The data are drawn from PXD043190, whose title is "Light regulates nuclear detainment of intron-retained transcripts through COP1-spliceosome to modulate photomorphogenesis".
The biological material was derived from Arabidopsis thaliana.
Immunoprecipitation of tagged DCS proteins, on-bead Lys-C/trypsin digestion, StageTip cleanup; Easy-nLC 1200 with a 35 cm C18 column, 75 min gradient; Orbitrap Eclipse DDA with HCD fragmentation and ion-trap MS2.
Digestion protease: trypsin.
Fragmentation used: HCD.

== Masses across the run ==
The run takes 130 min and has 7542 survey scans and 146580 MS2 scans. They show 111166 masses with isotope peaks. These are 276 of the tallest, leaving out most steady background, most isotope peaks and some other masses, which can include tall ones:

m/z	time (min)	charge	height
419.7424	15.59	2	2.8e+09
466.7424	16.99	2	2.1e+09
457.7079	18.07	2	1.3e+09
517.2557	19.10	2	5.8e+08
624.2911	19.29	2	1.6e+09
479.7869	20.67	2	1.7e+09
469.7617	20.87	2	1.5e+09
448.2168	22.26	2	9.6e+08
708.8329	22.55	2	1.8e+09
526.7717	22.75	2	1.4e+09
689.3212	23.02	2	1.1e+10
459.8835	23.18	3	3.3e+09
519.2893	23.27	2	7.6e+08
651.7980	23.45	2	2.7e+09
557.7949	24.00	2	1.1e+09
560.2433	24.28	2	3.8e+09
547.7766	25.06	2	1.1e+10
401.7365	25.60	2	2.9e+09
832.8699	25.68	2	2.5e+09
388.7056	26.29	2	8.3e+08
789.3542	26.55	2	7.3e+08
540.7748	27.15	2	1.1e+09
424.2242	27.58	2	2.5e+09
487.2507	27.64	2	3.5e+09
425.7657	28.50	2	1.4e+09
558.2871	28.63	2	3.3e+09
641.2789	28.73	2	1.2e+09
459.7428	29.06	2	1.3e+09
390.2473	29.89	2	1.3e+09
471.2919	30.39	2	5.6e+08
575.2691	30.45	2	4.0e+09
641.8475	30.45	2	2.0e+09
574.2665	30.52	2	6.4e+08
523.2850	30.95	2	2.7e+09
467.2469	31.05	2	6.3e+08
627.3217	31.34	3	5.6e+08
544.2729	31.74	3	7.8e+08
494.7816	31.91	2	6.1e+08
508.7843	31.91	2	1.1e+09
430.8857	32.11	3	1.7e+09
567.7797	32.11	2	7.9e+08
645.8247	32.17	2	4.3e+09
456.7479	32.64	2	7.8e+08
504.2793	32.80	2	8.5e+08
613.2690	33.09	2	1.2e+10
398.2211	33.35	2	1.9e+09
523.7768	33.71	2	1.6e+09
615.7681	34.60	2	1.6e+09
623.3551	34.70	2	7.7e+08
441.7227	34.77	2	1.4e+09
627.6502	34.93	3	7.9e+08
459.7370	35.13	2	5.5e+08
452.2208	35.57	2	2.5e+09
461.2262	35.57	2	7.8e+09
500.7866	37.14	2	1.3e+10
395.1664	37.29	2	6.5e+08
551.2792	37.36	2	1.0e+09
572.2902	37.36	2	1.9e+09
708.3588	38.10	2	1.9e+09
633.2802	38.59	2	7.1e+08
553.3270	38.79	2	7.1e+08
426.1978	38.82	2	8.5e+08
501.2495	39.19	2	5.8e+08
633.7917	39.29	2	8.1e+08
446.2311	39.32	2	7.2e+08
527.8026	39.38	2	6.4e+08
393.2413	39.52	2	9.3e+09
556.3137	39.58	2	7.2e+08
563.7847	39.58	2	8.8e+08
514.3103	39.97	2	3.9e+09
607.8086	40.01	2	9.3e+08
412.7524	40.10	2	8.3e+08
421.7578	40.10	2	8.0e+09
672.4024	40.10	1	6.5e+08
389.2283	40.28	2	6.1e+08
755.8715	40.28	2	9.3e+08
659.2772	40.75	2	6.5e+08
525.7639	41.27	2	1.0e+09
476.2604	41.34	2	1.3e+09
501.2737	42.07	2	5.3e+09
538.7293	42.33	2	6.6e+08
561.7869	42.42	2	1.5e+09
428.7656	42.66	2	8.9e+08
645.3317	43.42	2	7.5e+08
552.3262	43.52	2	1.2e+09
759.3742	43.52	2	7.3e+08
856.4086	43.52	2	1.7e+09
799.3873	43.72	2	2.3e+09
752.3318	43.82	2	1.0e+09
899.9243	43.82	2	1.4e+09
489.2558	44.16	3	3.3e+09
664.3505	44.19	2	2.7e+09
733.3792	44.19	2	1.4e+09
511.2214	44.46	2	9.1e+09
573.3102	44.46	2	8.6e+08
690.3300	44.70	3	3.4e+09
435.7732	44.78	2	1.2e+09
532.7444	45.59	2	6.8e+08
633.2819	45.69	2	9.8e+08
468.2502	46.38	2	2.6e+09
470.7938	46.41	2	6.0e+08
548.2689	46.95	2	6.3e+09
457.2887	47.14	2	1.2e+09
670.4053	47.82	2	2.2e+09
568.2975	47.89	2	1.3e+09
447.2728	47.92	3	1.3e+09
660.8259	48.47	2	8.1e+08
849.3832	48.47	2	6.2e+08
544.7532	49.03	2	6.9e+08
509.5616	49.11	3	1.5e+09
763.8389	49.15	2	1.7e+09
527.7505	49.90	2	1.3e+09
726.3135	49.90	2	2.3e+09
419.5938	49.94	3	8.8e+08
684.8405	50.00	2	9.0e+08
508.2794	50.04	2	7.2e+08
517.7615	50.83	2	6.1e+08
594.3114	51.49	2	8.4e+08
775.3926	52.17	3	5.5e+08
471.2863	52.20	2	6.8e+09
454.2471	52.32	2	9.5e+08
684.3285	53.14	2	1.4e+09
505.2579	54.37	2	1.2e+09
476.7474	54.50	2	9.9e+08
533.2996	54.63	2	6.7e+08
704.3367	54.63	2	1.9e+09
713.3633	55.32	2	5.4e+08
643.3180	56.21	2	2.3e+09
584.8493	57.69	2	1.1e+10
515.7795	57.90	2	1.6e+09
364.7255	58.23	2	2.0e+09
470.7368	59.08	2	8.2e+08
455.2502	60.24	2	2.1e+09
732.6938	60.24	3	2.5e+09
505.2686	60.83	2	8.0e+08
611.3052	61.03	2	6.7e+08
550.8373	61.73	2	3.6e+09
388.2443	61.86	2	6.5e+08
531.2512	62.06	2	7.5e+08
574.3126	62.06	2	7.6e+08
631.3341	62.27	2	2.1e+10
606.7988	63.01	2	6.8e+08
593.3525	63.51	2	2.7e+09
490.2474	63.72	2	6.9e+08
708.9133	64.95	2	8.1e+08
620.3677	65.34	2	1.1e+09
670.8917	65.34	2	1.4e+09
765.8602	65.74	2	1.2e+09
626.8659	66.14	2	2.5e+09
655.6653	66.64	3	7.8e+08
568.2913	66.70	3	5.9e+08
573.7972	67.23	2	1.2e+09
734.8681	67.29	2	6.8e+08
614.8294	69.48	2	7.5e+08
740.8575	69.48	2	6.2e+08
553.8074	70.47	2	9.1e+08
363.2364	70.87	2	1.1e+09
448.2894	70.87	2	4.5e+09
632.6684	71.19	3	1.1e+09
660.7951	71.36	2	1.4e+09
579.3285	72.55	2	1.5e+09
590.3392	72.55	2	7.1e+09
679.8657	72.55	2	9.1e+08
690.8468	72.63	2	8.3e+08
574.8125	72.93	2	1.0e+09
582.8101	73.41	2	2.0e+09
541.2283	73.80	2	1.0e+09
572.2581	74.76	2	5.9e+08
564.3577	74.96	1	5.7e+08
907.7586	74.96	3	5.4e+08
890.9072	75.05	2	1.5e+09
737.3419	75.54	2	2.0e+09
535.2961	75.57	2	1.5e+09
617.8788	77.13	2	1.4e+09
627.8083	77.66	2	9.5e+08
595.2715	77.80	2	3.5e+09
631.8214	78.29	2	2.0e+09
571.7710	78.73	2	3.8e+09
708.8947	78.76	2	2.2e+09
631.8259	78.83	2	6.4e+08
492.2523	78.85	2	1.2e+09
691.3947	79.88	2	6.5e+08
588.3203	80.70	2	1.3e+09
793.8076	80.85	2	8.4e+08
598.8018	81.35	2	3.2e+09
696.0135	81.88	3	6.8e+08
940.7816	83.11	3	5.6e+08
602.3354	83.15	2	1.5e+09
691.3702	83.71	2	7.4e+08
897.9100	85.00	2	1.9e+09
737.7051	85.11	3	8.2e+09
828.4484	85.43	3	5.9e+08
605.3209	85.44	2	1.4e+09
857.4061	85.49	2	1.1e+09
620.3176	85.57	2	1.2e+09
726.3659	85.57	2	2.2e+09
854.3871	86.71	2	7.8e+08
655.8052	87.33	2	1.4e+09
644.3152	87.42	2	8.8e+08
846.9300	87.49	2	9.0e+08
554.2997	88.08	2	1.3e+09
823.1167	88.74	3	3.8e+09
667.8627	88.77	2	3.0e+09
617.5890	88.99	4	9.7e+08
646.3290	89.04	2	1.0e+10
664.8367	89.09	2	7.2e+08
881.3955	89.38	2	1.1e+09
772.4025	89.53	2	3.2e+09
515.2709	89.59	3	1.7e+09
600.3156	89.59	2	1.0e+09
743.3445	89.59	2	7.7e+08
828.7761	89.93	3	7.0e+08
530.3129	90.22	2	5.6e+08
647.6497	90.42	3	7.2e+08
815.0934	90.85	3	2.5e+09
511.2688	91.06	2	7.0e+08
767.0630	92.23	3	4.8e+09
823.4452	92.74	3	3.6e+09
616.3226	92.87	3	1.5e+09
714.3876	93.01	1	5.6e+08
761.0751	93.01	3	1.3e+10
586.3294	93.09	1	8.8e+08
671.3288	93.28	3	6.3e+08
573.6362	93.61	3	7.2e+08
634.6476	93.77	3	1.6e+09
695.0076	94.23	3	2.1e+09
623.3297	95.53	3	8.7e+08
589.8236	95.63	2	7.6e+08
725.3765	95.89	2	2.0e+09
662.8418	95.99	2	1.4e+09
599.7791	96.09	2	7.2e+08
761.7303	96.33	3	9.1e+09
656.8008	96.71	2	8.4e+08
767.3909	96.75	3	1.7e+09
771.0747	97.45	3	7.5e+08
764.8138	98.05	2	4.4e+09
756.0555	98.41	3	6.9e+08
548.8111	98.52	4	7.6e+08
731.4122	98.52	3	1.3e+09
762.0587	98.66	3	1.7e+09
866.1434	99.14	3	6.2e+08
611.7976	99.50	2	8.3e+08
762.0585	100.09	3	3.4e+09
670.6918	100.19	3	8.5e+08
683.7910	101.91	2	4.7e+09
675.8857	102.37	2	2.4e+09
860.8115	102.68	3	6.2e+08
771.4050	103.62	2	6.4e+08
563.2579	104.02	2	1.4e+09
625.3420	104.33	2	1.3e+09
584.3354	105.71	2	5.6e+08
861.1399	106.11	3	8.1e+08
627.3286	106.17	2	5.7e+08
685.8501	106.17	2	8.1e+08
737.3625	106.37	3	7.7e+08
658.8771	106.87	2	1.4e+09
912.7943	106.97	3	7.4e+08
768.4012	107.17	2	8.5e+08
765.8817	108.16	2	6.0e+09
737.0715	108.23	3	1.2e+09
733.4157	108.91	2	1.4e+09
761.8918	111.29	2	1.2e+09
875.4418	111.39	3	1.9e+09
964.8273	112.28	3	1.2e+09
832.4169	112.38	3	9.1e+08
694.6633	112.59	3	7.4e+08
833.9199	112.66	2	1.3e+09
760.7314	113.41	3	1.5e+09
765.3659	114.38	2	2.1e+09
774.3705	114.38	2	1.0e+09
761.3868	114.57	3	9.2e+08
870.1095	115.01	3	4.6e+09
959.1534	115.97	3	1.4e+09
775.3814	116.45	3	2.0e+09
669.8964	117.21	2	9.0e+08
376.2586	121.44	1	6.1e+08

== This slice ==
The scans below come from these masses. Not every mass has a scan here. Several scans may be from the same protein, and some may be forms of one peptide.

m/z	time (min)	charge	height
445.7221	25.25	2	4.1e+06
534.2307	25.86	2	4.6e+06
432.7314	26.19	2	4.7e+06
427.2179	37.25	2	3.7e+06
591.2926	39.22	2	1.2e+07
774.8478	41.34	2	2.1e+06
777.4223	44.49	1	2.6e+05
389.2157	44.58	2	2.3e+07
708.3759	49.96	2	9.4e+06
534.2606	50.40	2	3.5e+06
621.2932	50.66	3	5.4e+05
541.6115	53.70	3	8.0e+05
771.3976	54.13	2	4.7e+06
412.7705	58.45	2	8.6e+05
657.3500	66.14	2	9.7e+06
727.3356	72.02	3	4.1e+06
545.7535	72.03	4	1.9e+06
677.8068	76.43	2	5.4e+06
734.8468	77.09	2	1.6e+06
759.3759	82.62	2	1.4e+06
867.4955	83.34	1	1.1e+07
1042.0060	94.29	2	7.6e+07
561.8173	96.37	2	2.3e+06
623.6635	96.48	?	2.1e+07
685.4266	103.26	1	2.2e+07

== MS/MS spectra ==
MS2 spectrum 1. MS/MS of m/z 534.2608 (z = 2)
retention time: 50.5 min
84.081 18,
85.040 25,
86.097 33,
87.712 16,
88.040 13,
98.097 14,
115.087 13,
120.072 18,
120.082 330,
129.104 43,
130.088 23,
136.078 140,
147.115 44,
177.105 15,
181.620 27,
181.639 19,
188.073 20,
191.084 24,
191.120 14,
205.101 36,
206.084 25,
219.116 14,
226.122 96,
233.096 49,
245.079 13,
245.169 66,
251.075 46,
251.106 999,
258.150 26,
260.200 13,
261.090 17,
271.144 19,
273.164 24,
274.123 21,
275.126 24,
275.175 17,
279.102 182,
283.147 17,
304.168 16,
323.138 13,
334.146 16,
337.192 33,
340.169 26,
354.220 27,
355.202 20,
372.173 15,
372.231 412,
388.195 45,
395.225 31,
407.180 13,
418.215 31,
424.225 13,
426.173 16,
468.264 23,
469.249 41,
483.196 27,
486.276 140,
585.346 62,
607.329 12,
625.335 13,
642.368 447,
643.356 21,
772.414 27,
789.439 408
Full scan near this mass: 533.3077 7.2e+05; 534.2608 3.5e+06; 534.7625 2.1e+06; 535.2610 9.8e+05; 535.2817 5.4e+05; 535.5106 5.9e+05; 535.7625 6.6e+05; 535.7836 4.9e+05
Best hit: DYFGVNPQK
How sure: 0.99
Other contenders: none
Peak identities: a2 = 251.11, y6 = 642.37, y3 = 372.23, y7 = 789.44, imm(F) = 120.08, b2 = 279.10, y4 = 486.28, imm(Y) = 136.08, internal-PQ = 226.12, y5 = 585.35, y1 = 147.12, y1-H2O = 129.10, y4-NH3 = 469.25, internal-FG = 205.10, y7^2+ = 395.23, internal-FGVN = 418.22, y3-H2O = 354.22, y7-NH3 = 772.41, b4 = 483.20, internal-NPQ = 340.17, y2-NH3 = 258.15, y1-NH3 = 130.09, y4-H2O = 468.26, y3-NH3 = 355.20, internal-GVN = 271.14, imm(K-NH3) = 84.08, b2-H2O = 261.09, y2 = 275.18, b3 = 426.17, internal-FG-CO = 177.11, y6-NH3 = 625.34, a1 = 88.04

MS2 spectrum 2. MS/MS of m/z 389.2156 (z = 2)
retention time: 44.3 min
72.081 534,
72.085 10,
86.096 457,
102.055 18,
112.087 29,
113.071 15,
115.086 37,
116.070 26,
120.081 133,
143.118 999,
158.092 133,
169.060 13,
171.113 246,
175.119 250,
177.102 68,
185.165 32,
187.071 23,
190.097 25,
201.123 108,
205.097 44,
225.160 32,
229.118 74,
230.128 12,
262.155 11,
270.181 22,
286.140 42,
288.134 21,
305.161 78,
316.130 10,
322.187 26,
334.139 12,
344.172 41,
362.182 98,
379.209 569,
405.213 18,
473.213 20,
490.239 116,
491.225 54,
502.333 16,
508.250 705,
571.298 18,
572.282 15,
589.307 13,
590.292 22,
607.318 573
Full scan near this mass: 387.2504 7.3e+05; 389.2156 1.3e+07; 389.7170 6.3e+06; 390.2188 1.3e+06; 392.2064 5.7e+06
Best hit: LGVEGFR
How sure: 0.98
Other contenders: none
Peak identities: a2 = 143.12, y4 = 508.25, y5 = 607.32, y3 = 379.21, imm(V) = 72.08, imm(L/I) = 86.10, y1 = 175.12, b2 = 171.11, imm(F) = 120.08, y1-NH3 = 158.09, y4-H2O = 490.24, internal-VE-CO = 201.12, y3-NH3 = 362.18, y2-NH3 = 305.16, internal-VE = 229.12, internal-GF-CO = 177.10, y4-NH3 = 491.23, internal-GF = 205.10, internal-GVE = 286.14, imm(R-NH3) = 112.09, y2 = 322.19, internal-EG = 187.07, y5-NH3 = 590.29, b3 = 270.18, imm(E) = 102.06, y5-H2O = 589.31, internal-EG-H2O = 169.06, internal-EGF = 334.14, internal-EGF-H2O = 316.13

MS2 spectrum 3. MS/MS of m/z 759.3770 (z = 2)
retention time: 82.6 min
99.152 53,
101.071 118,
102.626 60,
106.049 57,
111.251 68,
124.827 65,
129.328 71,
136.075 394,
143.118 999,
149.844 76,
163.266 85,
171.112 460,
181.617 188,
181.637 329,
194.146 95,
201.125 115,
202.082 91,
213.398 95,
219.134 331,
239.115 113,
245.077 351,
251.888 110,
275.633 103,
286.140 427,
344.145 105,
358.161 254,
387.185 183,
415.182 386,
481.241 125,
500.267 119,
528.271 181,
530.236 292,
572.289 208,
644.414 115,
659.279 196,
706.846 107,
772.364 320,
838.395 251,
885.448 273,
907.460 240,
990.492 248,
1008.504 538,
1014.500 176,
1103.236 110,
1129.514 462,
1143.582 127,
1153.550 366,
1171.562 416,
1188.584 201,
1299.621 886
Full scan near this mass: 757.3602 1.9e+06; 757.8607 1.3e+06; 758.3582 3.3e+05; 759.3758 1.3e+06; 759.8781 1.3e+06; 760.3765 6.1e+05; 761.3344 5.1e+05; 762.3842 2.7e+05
Best hit: AVDEIIEHTYQIS
How sure: 0.99
Other contenders: none
Peak identities: a2 = 143.12, b11 = 1299.62, b9 = 1008.50, b2 = 171.11, b3 = 286.14, b10 = 1171.56, imm(Y) = 136.08, b4 = 415.18, b10-H2O = 1153.55, internal-DE = 245.08, y2 = 219.13, internal-HTYQ = 530.24, internal-DEI = 358.16, y8 = 990.49, b8 = 907.46, a4 = 387.19, b5 = 528.27, internal-IEHT = 481.24, a5 = 500.27, imm(Q) = 101.07, y2-H2O = 201.13, internal-HT = 239.12, b12^2+ = 706.85, internal-VDE = 344.15, y1 = 106.05

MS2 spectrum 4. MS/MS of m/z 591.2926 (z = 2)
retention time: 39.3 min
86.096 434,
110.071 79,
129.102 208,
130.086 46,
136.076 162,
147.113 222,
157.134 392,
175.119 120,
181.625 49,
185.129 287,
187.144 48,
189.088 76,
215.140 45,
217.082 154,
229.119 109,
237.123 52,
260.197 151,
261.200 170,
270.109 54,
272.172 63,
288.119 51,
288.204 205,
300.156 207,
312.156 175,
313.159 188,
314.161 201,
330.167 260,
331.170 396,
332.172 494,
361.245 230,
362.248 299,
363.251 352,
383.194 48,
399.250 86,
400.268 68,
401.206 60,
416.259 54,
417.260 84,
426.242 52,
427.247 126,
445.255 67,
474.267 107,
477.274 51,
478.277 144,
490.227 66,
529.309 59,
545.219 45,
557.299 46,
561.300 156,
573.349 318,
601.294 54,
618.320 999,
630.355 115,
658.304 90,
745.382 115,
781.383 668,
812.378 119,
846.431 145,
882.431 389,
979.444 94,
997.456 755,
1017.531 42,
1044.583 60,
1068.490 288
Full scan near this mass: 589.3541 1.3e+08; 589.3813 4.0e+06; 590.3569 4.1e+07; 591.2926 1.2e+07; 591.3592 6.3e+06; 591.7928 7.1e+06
Best hit: LADTYGSGELR
How sure: 0.99
Other contenders: none
Peak identities: y6 = 618.32, y9 = 997.46, y7 = 781.38, imm(L/I) = 86.10, a2 = 157.13, y8 = 882.43, y10 = 1068.49, b2 = 185.13, b3 = 300.16, y2 = 288.20, imm(Y) = 136.08, y5 = 561.30, internal-DT = 217.08, y1 = 175.12, y4 = 474.27, y9-H2O = 979.44, internal-DT-CO = 189.09, y9-H2O^2+ = 490.23, b4 = 401.21, y6-NH3 = 601.29, internal-ADT-H2O = 270.11, internal-ADT = 288.12, b4-H2O = 383.19

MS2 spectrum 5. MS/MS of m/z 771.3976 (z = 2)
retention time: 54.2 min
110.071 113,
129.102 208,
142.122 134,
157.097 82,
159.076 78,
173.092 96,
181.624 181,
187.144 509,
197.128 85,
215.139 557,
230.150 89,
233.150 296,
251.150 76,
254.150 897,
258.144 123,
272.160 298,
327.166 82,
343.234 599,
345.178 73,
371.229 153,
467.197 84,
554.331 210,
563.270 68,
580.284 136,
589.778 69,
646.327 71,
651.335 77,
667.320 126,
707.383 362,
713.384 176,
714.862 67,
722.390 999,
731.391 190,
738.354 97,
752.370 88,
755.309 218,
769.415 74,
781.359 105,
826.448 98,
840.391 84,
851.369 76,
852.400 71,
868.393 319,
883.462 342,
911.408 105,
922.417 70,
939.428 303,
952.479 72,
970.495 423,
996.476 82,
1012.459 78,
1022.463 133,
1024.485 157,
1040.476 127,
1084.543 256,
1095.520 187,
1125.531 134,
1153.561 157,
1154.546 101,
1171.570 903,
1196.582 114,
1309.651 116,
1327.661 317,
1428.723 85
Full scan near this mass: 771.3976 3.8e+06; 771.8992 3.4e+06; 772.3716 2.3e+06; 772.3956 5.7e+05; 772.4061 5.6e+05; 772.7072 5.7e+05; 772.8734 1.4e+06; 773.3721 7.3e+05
Best hit: ITGVSNSGGSQHLATL
How sure: 0.99
Other contenders: none
Peak identities: y12 = 1171.57, b3-H2O = 254.15, a4 = 343.23, b2 = 215.14, a2 = 187.14, y10 = 970.50, y9 = 883.46, y14 = 1327.66, b3 = 272.16, y2 = 233.15, y11 = 1084.54, y5 = 554.33, internal-GV-CO = 129.10, y12-H2O = 1153.56, b4 = 371.23, b12 = 1125.53, internal-TGV = 258.14, b14 = 1309.65, imm(H) = 110.07, y12-NH3 = 1154.55, y8 = 826.45, internal-AT = 173.09, y15 = 1428.72, b2-H2O = 197.13, internal-GV = 157.10, internal-TG = 159.08, internal-HL = 251.15, y7 = 769.42, internal-TGVS = 345.18, y10-H2O = 952.48, b14-H2O^2+ = 646.33, b12^2+ = 563.27, y15^2+ = 714.86

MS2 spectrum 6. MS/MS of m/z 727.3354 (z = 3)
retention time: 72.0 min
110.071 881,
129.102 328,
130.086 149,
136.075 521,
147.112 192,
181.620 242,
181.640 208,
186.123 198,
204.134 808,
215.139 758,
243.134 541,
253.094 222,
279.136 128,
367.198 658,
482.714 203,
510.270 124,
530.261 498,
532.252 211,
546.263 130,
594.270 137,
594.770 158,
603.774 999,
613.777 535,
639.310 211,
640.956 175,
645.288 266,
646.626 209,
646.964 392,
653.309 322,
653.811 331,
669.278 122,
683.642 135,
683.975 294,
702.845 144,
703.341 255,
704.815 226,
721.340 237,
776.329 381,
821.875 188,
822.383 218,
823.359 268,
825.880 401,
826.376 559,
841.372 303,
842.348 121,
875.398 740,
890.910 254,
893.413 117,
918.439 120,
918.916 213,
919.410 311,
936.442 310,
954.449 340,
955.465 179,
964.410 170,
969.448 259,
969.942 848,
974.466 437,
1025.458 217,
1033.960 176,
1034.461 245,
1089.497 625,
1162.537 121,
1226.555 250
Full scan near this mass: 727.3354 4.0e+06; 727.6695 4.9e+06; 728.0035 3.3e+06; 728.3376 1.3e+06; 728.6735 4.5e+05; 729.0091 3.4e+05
Best hit: IETGHSDTIHDVVMDYYGK
How sure: 0.99
Other contenders: none
Peak identities: b11^2+ = 603.77, imm(H) = 110.07, y2 = 204.13, a2 = 215.14, y7 = 875.40, y3 = 367.20, y9 = 1089.50, b15^2+ isotope = 826.38, b2 = 243.13, y10^2+ = 613.78, imm(Y) = 136.08, y4 = 530.26, y8 = 974.47, b15^2+ = 825.88, y17^3+ isotope = 646.96, y6 = 776.33, b9 = 954.45, b12^2+ isotope = 653.81, y1-H2O = 129.10, b12^2+ = 653.31, y16^2+ isotope = 919.41, b9-H2O = 936.44, b8 = 841.37, b8-H2O = 823.36, y5 = 645.29, y17^2+ = 969.45, y10 = 1226.56, y18^2+ isotope = 1034.46, precursor-H2O^3+ = 721.34, internal-HD = 253.09, y14^2+ isotope = 822.38, y18-NH3^2+ = 1025.46, y16^2+ = 918.92, y17^3+ = 646.63, y2-H2O = 186.12, y1 = 147.11, y14^2+ = 821.88, y18^2+ = 1033.96, b11-H2O^2+ = 594.77, y1-NH3 = 130.09, b13^2+ = 702.85, b10^2+ = 546.26

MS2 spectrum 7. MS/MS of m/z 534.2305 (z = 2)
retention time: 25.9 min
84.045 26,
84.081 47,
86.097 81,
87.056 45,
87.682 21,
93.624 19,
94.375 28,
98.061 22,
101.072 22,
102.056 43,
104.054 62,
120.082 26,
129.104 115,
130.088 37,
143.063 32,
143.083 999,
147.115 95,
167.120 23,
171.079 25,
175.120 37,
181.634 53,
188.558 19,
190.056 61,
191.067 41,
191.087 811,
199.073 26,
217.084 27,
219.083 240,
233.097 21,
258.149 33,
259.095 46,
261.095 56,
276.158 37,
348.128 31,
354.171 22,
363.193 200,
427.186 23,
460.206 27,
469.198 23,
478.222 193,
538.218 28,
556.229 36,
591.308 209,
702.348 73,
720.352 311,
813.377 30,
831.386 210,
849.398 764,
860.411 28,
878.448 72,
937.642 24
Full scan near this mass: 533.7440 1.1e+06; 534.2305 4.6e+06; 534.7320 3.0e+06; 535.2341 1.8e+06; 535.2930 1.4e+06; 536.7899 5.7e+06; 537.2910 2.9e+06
Best hit: SMEELDSEK
How sure: 0.99
Other contenders: none
Peak identities: a2 = 191.09, y7 = 849.40, y6 = 720.35, b2 = 219.08, y7-H2O = 831.39, y5 = 591.31, y3 = 363.19, y4 = 478.22, y1-H2O = 129.10, y1 = 147.12, imm(L/I) = 86.10, y6-H2O = 702.35, imm(M) = 104.05, internal-ME = 261.10, imm(K-NH3) = 84.08, internal-EE = 259.10, imm(E) = 102.06, y2 = 276.16, y1-NH3 = 130.09, y2-H2O = 258.15, b3 = 348.13, internal-SE = 217.08, internal-SE-H2O = 199.07, imm(E-H2O) = 84.05, internal-ME-CO = 233.10

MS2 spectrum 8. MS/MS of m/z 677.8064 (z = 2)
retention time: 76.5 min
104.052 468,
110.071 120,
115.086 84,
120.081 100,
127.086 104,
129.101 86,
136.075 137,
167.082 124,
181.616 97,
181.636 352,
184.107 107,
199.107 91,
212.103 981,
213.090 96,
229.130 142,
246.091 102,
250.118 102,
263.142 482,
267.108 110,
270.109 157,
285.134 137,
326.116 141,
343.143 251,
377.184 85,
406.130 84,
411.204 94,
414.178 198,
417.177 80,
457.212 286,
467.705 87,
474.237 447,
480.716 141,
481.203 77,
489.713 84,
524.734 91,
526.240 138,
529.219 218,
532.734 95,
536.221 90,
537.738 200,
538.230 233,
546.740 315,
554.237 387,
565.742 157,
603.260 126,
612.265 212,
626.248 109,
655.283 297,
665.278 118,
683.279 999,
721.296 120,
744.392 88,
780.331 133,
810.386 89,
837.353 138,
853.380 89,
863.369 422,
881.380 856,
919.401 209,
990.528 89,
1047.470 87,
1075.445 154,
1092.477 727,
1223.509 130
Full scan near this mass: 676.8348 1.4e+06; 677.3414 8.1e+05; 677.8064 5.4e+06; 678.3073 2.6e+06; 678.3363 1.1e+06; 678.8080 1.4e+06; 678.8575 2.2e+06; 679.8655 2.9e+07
Best hit: GPDFHEPTPNML
How sure: 0.99
Other contenders: none
Peak identities: b6 = 683.28, internal-PN = 212.10, b8 = 881.38, b10 = 1092.48, y2 = 263.14, imm(M) = 104.05, y4 = 474.24, b8-H2O = 863.37, b5 = 554.24, b10^2+ = 546.74, a6 = 655.28, y4-NH3 = 457.21, internal-PNM = 343.14, b10-NH3^2+ = 538.23, b11^2+ = 612.27, b10-H2O^2+ = 537.74, internal-FHE = 414.18, b3 = 270.11, b10-NH3 = 1075.45, b9-H2O^2+ = 480.72, a5 = 526.24, internal-FH = 285.13, b7 = 780.33, b11 = 1223.51, b11-H2O^2+ = 603.26, imm(H) = 110.07, internal-HE = 267.11, internal-PN-CO = 184.11, a2 = 127.09, internal-NM = 246.09, imm(F) = 120.08, internal-PT = 199.11, b5-H2O = 536.22, a8 = 853.38, y3 = 377.18, b9^2+ = 489.71, b4 = 417.18

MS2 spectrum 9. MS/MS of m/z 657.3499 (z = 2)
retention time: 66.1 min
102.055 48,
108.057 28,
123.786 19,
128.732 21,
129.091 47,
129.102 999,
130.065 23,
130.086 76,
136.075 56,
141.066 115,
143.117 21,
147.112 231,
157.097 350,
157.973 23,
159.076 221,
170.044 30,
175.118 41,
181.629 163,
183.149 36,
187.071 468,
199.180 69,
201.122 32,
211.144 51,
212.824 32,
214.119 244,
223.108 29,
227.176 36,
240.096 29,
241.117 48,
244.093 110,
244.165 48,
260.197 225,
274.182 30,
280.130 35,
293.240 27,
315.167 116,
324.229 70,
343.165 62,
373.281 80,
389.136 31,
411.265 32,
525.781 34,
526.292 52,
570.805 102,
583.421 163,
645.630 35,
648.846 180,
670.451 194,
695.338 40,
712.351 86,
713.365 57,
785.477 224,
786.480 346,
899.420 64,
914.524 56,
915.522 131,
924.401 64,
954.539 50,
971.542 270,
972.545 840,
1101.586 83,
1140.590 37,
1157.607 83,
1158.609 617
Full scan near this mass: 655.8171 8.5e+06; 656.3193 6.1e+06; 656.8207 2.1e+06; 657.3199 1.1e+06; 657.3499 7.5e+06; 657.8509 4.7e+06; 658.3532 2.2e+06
Best hit: GVGEGEDSPLLLK
How sure: 0.99
Other contenders: none
Peak identities: a2 = 129.10, internal-GE = 187.07, b2 = 157.10, y9 = 971.54, b3 = 214.12, y1 = 147.11, y2 = 260.20, y7 = 785.48, internal-GE-CO = 159.08, y6 = 670.45, precursor-NH3^2+ = 648.85, y5 = 583.42, a4 = 315.17, internal-GEG = 244.09, y11 = 1157.61, y3 = 373.28, y1-NH3 = 130.09, internal-PLL = 324.23, internal-LL-CO = 199.18, b4 = 343.17, y8 = 914.52, internal-PL = 211.14, imm(E) = 102.06, y11-NH3 = 1140.59, internal-LL = 227.18, internal-PL-CO = 183.15

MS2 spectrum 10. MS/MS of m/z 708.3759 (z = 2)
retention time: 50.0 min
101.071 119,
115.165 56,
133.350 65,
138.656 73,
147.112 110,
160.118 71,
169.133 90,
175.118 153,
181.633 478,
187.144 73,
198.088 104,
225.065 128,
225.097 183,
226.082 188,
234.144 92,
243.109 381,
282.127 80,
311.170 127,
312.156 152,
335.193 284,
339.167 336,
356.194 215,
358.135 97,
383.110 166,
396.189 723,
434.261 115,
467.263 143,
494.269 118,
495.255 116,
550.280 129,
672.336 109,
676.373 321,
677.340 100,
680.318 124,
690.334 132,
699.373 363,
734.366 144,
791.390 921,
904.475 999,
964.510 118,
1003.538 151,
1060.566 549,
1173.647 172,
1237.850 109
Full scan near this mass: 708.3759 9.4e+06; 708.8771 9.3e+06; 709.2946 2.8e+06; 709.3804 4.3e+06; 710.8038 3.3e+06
Best hit: QNLGVIGGQDVTSK
How sure: 0.99
Other contenders: none
Peak identities: y9 = 904.48, y8 = 791.39, b4-NH3 = 396.19, y11 = 1060.57, b2 = 243.11, precursor-H2O^2+ = 699.37, b3-NH3 = 339.17, y3 = 335.19, b3 = 356.19, b2-NH3 = 226.08, b2-H2O = 225.10, y12 = 1173.65, y10 = 1003.54, y7 = 734.37, a1 = 101.07, b5-H2O = 494.27, b5-NH3 = 495.26, y4 = 434.26, y1 = 147.11, y6 = 677.34, internal-GGQD = 358.14, y2 = 234.14

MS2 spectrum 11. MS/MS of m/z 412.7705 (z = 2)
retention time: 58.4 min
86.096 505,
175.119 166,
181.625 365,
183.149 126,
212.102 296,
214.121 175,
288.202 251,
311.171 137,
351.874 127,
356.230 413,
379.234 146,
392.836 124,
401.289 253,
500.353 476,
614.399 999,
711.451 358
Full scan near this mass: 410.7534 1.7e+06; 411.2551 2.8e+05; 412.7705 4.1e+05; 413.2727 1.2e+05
Best hit: LPNVILR
How sure: 0.99
Other contenders: none
Peak identities: y5 = 614.40, imm(L/I) = 86.10, y4 = 500.35, y6^2+ = 356.23, y6 = 711.45, internal-PN = 212.10, y3 = 401.29, y2 = 288.20, internal-NV = 214.12, y1 = 175.12, internal-PNV = 311.17, a2 = 183.15

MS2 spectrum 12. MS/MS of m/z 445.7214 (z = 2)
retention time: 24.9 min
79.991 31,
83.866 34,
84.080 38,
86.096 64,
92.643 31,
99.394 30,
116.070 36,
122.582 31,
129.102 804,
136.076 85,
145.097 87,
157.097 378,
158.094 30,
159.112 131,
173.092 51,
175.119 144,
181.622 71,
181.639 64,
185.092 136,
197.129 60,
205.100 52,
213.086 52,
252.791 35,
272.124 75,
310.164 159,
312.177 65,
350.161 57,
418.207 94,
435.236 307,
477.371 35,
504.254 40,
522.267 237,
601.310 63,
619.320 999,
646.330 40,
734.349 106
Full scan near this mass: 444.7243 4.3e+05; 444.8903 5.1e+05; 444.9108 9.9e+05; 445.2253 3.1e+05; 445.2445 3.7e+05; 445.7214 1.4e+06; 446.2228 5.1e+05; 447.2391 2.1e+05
Best hit: GVDPSPYR
How sure: 0.99
Other contenders: none
Peak identities: y5 = 619.32, a2 = 129.10, b2 = 157.10, y3 = 435.24, y4 = 522.27, y5^2+ = 310.16, y1 = 175.12, internal-PS = 185.09, y6 = 734.35, y3-NH3 = 418.21, imm(Y) = 136.08, b3 = 272.12, y5-H2O = 601.31, internal-DP = 213.09, y4-H2O = 504.25, y1-NH3 = 158.09

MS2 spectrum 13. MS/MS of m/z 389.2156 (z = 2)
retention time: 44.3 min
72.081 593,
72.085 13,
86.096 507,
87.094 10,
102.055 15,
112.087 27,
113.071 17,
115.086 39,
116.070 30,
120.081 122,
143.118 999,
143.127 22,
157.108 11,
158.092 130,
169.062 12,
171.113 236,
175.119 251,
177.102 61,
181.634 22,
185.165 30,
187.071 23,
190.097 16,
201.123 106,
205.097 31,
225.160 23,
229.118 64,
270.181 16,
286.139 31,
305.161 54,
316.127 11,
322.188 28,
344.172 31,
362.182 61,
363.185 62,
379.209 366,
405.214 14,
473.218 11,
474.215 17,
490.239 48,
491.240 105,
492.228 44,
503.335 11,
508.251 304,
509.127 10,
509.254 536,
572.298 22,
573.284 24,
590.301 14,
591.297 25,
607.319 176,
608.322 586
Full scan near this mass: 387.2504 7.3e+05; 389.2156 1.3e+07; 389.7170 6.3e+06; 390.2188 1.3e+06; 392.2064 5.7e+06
The same precursor as scan 2 and at about the same time. Shared peaks include that scan's b2, b3, y1, y2, y3, y4 and y5.
Best hit: LGVEGFR
How sure: 0.98
Other contenders: none
Peak identities: a2 = 143.12, imm(V) = 72.08, imm(L/I) = 86.10, y3 = 379.21, y4 = 508.25, y1 = 175.12, b2 = 171.11, y5 = 607.32, y1-NH3 = 158.09, imm(F) = 120.08, internal-VE-CO = 201.12, internal-VE = 229.12, y3-NH3 = 362.18, internal-GF-CO = 177.10, y2-NH3 = 305.16, y4-H2O = 490.24, internal-GF = 205.10, internal-GVE = 286.14, y2 = 322.19, imm(R-NH3) = 112.09, internal-EG = 187.07, b3 = 270.18, imm(E) = 102.06, internal-EG-H2O = 169.06, y1-H2O = 157.11

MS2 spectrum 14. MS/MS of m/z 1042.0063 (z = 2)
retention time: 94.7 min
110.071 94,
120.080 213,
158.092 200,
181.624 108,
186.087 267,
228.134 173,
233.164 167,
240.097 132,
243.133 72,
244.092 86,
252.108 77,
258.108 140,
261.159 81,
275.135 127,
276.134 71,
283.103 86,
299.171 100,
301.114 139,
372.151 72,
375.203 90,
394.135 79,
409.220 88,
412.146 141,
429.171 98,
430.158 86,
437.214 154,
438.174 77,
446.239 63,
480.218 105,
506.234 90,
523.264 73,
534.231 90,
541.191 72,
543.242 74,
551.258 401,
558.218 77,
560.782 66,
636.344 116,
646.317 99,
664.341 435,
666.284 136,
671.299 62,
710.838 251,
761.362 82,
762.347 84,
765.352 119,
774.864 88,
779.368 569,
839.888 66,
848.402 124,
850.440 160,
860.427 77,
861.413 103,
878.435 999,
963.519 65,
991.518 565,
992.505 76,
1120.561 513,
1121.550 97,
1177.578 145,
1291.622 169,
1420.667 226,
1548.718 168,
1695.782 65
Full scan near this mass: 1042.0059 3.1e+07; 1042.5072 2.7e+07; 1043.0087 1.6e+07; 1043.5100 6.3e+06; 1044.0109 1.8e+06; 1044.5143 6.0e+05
Best hit: none found

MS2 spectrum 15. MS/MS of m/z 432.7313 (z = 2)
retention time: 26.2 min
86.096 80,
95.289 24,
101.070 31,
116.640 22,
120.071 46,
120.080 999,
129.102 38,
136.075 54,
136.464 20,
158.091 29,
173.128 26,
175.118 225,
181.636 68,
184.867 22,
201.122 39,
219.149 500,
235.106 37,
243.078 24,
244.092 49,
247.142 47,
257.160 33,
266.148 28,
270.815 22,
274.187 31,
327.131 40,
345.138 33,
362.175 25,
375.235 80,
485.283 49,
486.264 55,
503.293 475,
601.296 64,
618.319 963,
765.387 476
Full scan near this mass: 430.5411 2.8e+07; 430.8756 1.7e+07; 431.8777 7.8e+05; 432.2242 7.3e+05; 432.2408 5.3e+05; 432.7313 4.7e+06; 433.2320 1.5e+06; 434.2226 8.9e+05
Best hit: VFDQTVR
How sure: 0.99
Other contenders: none
Peak identities: imm(F) = 120.08, y5 = 618.32, a2 = 219.15, y6 = 765.39, y4 = 503.29, y1 = 175.12, y3 = 375.24, y5-NH3 = 601.30, y4-NH3 = 486.26, internal-DQ = 244.09, y4-H2O = 485.28, b2 = 247.14, internal-DQT-H2O = 327.13, internal-TV = 201.12, y2-NH3 = 257.16, internal-DQT = 345.14, imm(Q) = 101.07, y2 = 274.19, y1-NH3 = 158.09, internal-TV-CO = 173.13, b3 = 362.18

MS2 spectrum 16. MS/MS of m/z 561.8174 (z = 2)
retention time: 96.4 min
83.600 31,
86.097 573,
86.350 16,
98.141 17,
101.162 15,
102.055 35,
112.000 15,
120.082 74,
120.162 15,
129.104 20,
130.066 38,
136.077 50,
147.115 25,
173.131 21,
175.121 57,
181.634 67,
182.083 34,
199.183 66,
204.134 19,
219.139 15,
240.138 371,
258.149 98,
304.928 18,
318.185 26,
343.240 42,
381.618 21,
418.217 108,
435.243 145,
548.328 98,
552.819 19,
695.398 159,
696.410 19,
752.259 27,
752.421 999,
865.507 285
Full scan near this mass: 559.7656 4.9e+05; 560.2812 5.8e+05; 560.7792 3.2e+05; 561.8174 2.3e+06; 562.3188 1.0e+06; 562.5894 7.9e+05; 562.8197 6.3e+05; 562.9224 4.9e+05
Best hit: GSLIGFLPYR
How sure: 0.99
Other contenders: none
Peak identities: y6 = 752.42, imm(L/I) = 86.10, b3-H2O = 240.14, y7 = 865.51, y5 = 695.40, y3 = 435.24, y3-NH3 = 418.22, y4 = 548.33, b3 = 258.15, imm(F) = 120.08, y1 = 175.12, imm(Y) = 136.08, internal-IGF = 318.19, precursor-H2O^2+ = 552.82

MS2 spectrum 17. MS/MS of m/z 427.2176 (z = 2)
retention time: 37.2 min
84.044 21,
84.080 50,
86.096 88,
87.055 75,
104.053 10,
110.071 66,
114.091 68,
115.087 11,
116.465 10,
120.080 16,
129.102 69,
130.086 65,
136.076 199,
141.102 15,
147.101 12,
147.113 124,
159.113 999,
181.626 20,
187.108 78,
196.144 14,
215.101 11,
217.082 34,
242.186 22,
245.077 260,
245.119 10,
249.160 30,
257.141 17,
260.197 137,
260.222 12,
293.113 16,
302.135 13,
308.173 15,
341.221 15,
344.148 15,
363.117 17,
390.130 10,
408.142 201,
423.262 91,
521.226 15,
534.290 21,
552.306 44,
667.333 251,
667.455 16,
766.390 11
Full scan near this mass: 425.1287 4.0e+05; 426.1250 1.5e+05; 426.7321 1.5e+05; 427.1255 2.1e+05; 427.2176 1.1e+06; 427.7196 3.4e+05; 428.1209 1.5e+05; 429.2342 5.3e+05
Best hit: SVDEYLK
How sure: 0.99
Other contenders: none
Peak identities: a2 = 159.11, internal-DE = 245.08, y5 = 667.33, internal-DEY = 408.14, imm(Y) = 136.08, y2 = 260.20, y1 = 147.11, y3 = 423.26, imm(L/I) = 86.10, b2 = 187.11, y1-H2O = 129.10, y1-NH3 = 130.09, imm(K-NH3) = 84.08, y4 = 552.31, internal-DE-CO = 217.08, y2-H2O = 242.19, y4-H2O = 534.29, imm(E-H2O) = 84.04, internal-EY = 293.11, internal-VDE = 344.15, internal-DEYL = 521.23, b3 = 302.14, y6 = 766.39, internal-VD = 215.10, internal-DEY-H2O = 390.13

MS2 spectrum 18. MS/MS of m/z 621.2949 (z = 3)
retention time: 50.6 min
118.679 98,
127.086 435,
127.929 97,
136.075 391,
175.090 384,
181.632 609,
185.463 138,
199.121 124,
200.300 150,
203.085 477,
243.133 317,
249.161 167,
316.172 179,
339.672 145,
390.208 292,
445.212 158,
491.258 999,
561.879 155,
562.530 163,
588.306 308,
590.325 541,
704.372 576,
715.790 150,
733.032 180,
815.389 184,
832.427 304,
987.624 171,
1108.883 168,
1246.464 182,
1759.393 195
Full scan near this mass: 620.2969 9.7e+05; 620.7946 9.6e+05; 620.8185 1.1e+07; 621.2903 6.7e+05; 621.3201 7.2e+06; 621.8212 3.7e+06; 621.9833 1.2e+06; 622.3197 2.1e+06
Best hit: AMLEVDDQQQNVTSQR
How sure: 0.99
Other contenders: none
Peak identities: y4 = 491.26, y6 = 704.37, y5 = 590.33, b2 = 203.09, a2 = 175.09, internal-LE = 243.13, y7 = 832.43, y3 = 390.21, b3 = 316.17, b4 = 445.21

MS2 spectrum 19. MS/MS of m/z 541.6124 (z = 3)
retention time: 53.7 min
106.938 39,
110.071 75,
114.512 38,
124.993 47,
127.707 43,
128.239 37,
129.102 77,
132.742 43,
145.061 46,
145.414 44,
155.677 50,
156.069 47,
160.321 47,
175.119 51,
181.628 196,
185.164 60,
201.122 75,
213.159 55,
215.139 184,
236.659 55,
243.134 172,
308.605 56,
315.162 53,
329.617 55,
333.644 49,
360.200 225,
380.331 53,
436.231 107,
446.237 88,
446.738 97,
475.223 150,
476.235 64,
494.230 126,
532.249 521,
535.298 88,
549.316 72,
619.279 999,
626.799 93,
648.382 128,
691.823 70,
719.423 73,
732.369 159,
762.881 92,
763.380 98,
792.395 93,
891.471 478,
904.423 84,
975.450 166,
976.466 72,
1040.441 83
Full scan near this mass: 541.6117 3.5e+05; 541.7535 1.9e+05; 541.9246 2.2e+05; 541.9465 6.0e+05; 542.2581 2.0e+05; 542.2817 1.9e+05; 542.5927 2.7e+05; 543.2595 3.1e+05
Best hit: VGLQHLAGDISGDNAR
How sure: 0.99
Other contenders: none
Peak identities: y6 = 619.28, y5 = 532.25, b9 = 891.47, y3 = 360.20, y10 = 975.45, y7 = 732.37, y4 = 475.22, b6 = 648.38, internal-GLQH = 436.23, b9^2+ isotope = 446.74, b5 = 535.30, b9^2+ = 446.24, y9 = 904.42, a2 = 129.10, imm(H) = 110.07, internal-IS = 201.12, b7 = 719.42, y1 = 175.12, internal-SG = 145.06

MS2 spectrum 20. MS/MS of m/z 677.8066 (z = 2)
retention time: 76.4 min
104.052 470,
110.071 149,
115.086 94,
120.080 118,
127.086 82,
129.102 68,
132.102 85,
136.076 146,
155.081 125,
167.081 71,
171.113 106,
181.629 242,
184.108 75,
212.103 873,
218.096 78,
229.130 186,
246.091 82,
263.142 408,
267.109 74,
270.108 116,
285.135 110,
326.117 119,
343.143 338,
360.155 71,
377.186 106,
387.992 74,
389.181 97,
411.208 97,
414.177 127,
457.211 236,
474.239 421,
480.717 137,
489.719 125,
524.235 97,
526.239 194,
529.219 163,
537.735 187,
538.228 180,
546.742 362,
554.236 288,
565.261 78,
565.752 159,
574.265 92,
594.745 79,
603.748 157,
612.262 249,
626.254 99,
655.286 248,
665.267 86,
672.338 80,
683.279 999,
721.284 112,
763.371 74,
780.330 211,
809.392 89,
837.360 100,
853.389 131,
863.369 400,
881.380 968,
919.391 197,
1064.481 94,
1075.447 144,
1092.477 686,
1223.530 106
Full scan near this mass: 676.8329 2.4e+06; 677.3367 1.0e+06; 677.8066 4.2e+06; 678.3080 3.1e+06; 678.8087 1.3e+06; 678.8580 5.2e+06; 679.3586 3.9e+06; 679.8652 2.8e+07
Same precursor as scan 8 and at about the same time. The peaks in common include that scan's b8, b9^2+, b10, b10^2+, b11^2+, y2, y3 and y4.
Best hit: GPDFHEPTPNML
How sure: 0.99
Other contenders: none
Peak identities: b6 = 683.28, b8 = 881.38, internal-PN = 212.10, b10 = 1092.48, imm(M) = 104.05, y4 = 474.24, y2 = 263.14, b8-H2O = 863.37, b10^2+ = 546.74, internal-PNM = 343.14, b5 = 554.24, b11^2+ = 612.26, a6 = 655.29, y4-NH3 = 457.21, b7 = 780.33, a5 = 526.24, b10-H2O^2+ = 537.74, b10-NH3^2+ = 538.23, b11-NH3^2+ = 603.75, imm(H) = 110.07, b10-NH3 = 1075.45, b9-H2O^2+ = 480.72, a8 = 853.39, internal-FHE = 414.18, b2 = 155.08, b9^2+ = 489.72, imm(F) = 120.08, b3 = 270.11, internal-FH = 285.14, y3 = 377.19, internal-PDFHE = 626.25, a10 = 1064.48, b6-H2O = 665.27, y1 = 132.10, internal-NM = 246.09, a2 = 127.09, y6 = 672.34, internal-NM-CO = 218.10, internal-PN-CO = 184.11, internal-HE = 267.11, y3-NH3 = 360.16

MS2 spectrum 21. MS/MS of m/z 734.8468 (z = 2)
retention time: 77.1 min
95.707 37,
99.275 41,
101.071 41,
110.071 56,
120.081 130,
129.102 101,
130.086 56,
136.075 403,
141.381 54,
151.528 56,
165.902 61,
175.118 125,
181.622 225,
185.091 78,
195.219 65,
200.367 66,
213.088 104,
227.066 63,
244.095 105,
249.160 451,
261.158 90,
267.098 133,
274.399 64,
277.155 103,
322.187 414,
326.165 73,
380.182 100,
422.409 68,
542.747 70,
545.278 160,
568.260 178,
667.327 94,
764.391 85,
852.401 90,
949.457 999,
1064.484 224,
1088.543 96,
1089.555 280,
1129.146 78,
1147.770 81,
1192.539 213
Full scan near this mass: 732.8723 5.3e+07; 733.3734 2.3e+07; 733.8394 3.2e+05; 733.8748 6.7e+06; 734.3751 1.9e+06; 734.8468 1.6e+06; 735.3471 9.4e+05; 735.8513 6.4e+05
Best hit: YIQDPNAVMDFR
How sure: 0.99
Other contenders: none
Peak identities: y8 = 949.46, a2 = 249.16, y2 = 322.19, imm(Y) = 136.08, y9 = 1064.48, y10 = 1192.54, y4 = 568.26, imm(F) = 120.08, y1 = 175.12, internal-QD = 244.10, internal-DP = 213.09, b2 = 277.16, y5 = 667.33, y7 = 852.40, internal-DP-CO = 185.09, imm(Q) = 101.07

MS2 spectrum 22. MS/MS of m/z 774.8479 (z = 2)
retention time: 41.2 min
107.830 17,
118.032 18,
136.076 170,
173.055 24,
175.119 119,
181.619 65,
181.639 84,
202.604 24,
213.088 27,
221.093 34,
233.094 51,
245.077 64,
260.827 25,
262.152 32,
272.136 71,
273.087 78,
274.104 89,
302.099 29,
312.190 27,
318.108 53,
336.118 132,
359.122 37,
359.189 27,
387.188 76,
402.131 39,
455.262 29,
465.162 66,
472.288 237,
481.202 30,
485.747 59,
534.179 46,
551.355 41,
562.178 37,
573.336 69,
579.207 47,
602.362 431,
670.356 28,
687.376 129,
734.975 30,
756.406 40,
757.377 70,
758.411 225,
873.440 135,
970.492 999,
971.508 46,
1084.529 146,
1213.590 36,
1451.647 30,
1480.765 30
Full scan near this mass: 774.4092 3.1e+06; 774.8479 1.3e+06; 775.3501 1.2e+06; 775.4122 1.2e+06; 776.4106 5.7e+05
Best hit: YGDENPDANTPLSR
How sure: 0.99
Other contenders: none
Peak identities: y9 = 970.49, y4 = 472.29, y7 = 758.41, imm(Y) = 136.08, y10 = 1084.53, y8 = 873.44, b3 = 336.12, y6 = 687.38, y1 = 175.12, y5 = 573.34, b4 = 465.16, internal-DE = 245.08, y9^2+ = 485.75, b3-H2O = 318.11, b5 = 579.21, internal-DEN = 359.12, b5-NH3 = 562.18, y11 = 1213.59, b2 = 221.09, y2 = 262.15, internal-GDE = 302.10, y4-NH3 = 455.26, y6-NH3 = 670.36, internal-PD = 213.09, internal-TPL = 312.19, internal-GD = 173.06

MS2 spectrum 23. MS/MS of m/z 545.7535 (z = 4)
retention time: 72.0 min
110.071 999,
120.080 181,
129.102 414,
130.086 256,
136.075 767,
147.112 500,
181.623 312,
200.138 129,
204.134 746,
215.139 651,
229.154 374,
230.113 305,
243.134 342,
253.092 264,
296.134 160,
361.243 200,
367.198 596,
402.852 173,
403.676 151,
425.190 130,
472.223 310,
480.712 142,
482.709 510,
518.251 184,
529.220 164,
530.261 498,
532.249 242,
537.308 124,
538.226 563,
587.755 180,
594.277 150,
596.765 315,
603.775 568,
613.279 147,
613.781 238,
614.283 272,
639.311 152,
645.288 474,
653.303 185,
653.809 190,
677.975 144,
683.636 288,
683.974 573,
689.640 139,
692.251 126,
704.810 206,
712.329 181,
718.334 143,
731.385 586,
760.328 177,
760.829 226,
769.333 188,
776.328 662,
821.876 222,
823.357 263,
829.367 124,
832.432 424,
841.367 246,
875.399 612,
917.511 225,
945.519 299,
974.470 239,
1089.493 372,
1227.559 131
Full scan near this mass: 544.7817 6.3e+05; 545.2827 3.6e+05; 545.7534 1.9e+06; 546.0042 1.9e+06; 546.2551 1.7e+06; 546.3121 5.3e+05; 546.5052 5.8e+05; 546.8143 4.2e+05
The same neutral mass as scan 6, in a different charge state and at about the same time. The peaks in common include scan 6's y4, y5, y6, y7, y8, y9, y10^2+ and y14^2+.
Best hit: IETGHSDTIHDVVMDYYGK
How sure: 0.99
Other contenders: none
Peak identities: imm(H) = 110.07, imm(Y) = 136.08, y2 = 204.13, y6 = 776.33, a2 = 215.14, y7 = 875.40, y3 = 367.20, b11^2+ = 603.78, y1 = 147.11, y4 = 530.26, y5 = 645.29, y1-H2O = 129.10, y9 = 1089.49, b2 = 243.13, y10^2+ isotope = 614.28, internal-HD = 253.09, b8-H2O = 823.36, y1-NH3 = 130.09, b8 = 841.37, y8 = 974.47, y10^2+ = 613.78, y14^2+ = 821.88, b12^2+ isotope = 653.81, b12^2+ = 653.30, y12-NH3^2+ = 712.33, b11^3+ = 402.85, internal-TGH = 296.13, y18^3+ = 689.64

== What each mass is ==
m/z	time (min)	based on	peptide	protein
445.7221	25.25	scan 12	GVDPSPYR	F13K23.5
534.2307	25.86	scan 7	SMEELDSEK	NIR1
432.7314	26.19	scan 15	VFDQTVR	EPSIN1
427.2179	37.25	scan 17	SVDEYLK	QPT
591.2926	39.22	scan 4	LADTYGSGELR	NIR1
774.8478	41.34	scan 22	YGDENPDANTPLSR	SH3P1
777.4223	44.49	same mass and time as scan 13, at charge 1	LGVEGFR	NIR1
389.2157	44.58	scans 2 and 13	LGVEGFR	NIR1
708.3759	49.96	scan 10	QNLGVIGGQDVTSK	F13K23.5
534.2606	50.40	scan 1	DYFGVNPQK	NIR1
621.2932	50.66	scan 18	AMLEVDDQQQNVTSQR	SH3P1
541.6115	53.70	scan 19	VGLQHLAGDISGDNAR	Translation initiation factor eIF2B subunit delta (Q570L2)
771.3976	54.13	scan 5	ITGVSNSGGSQHLATL	SEC13A
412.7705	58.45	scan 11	LPNVILR	F13K23.5
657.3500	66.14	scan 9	GVGEGEDSPLLLK	hypothetical protein (A0A7G2F559)
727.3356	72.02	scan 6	IETGHSDTIHDVVMDYYGK	SEC13A
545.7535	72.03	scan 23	IETGHSDTIHDVVMDYYGK	SEC13A
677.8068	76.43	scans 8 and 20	GPDFHEPTPNML	PTAC12
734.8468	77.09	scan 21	YIQDPNAVMDFR	PTAC12
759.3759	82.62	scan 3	AVDEIIEHTYQIS	EPSIN1
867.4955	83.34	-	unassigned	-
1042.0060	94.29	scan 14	unassigned	-
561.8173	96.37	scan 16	GSLIGFLPYR	F13K23.5
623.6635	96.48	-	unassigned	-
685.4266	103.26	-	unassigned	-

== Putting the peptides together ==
- Scans 1, 2, 4, 7 and 13: 4 peptides of Ferredoxin--nitrite reductase, chloroplastic (NIR1, Q39161). These scans cover residues 95-103, 340-346, 375-383 and 410-420 of its 586 residues.
- Scans 3 and 15: 2 peptides of Clathrin interactor EPSIN 1 (EPSIN1, Q8VY07). These scans cover residues 6-12 and 100-112 of its 560 residues.
- Scans 5, 6 and 23: 2 peptides of Protein transport protein SEC13 homolog A (SEC13A, Q9SRI1). These scans cover residues 6-24 and 37-52 of its 302 residues.
- Scans 8, 20 and 21: 2 peptides of Protein PLASTID TRANSCRIPTIONALLY ACTIVE 12, chloroplastic (PTAC12, F4IHY7). These scans cover residues 392-415 of its 527 residues.
- Scans 10, 11, 12 and 16: 4 peptides of F13K23.5 protein (F13K23.5, Q9LPW9). These scans cover residues 174-180, 444-453 and 472-493 of its 775 residues.
- Scans 18 and 22: 2 peptides of SH3 domain-containing protein 1 (SH3P1, Q9C865). These scans cover residues 92-105 and 213-228 of its 439 residues.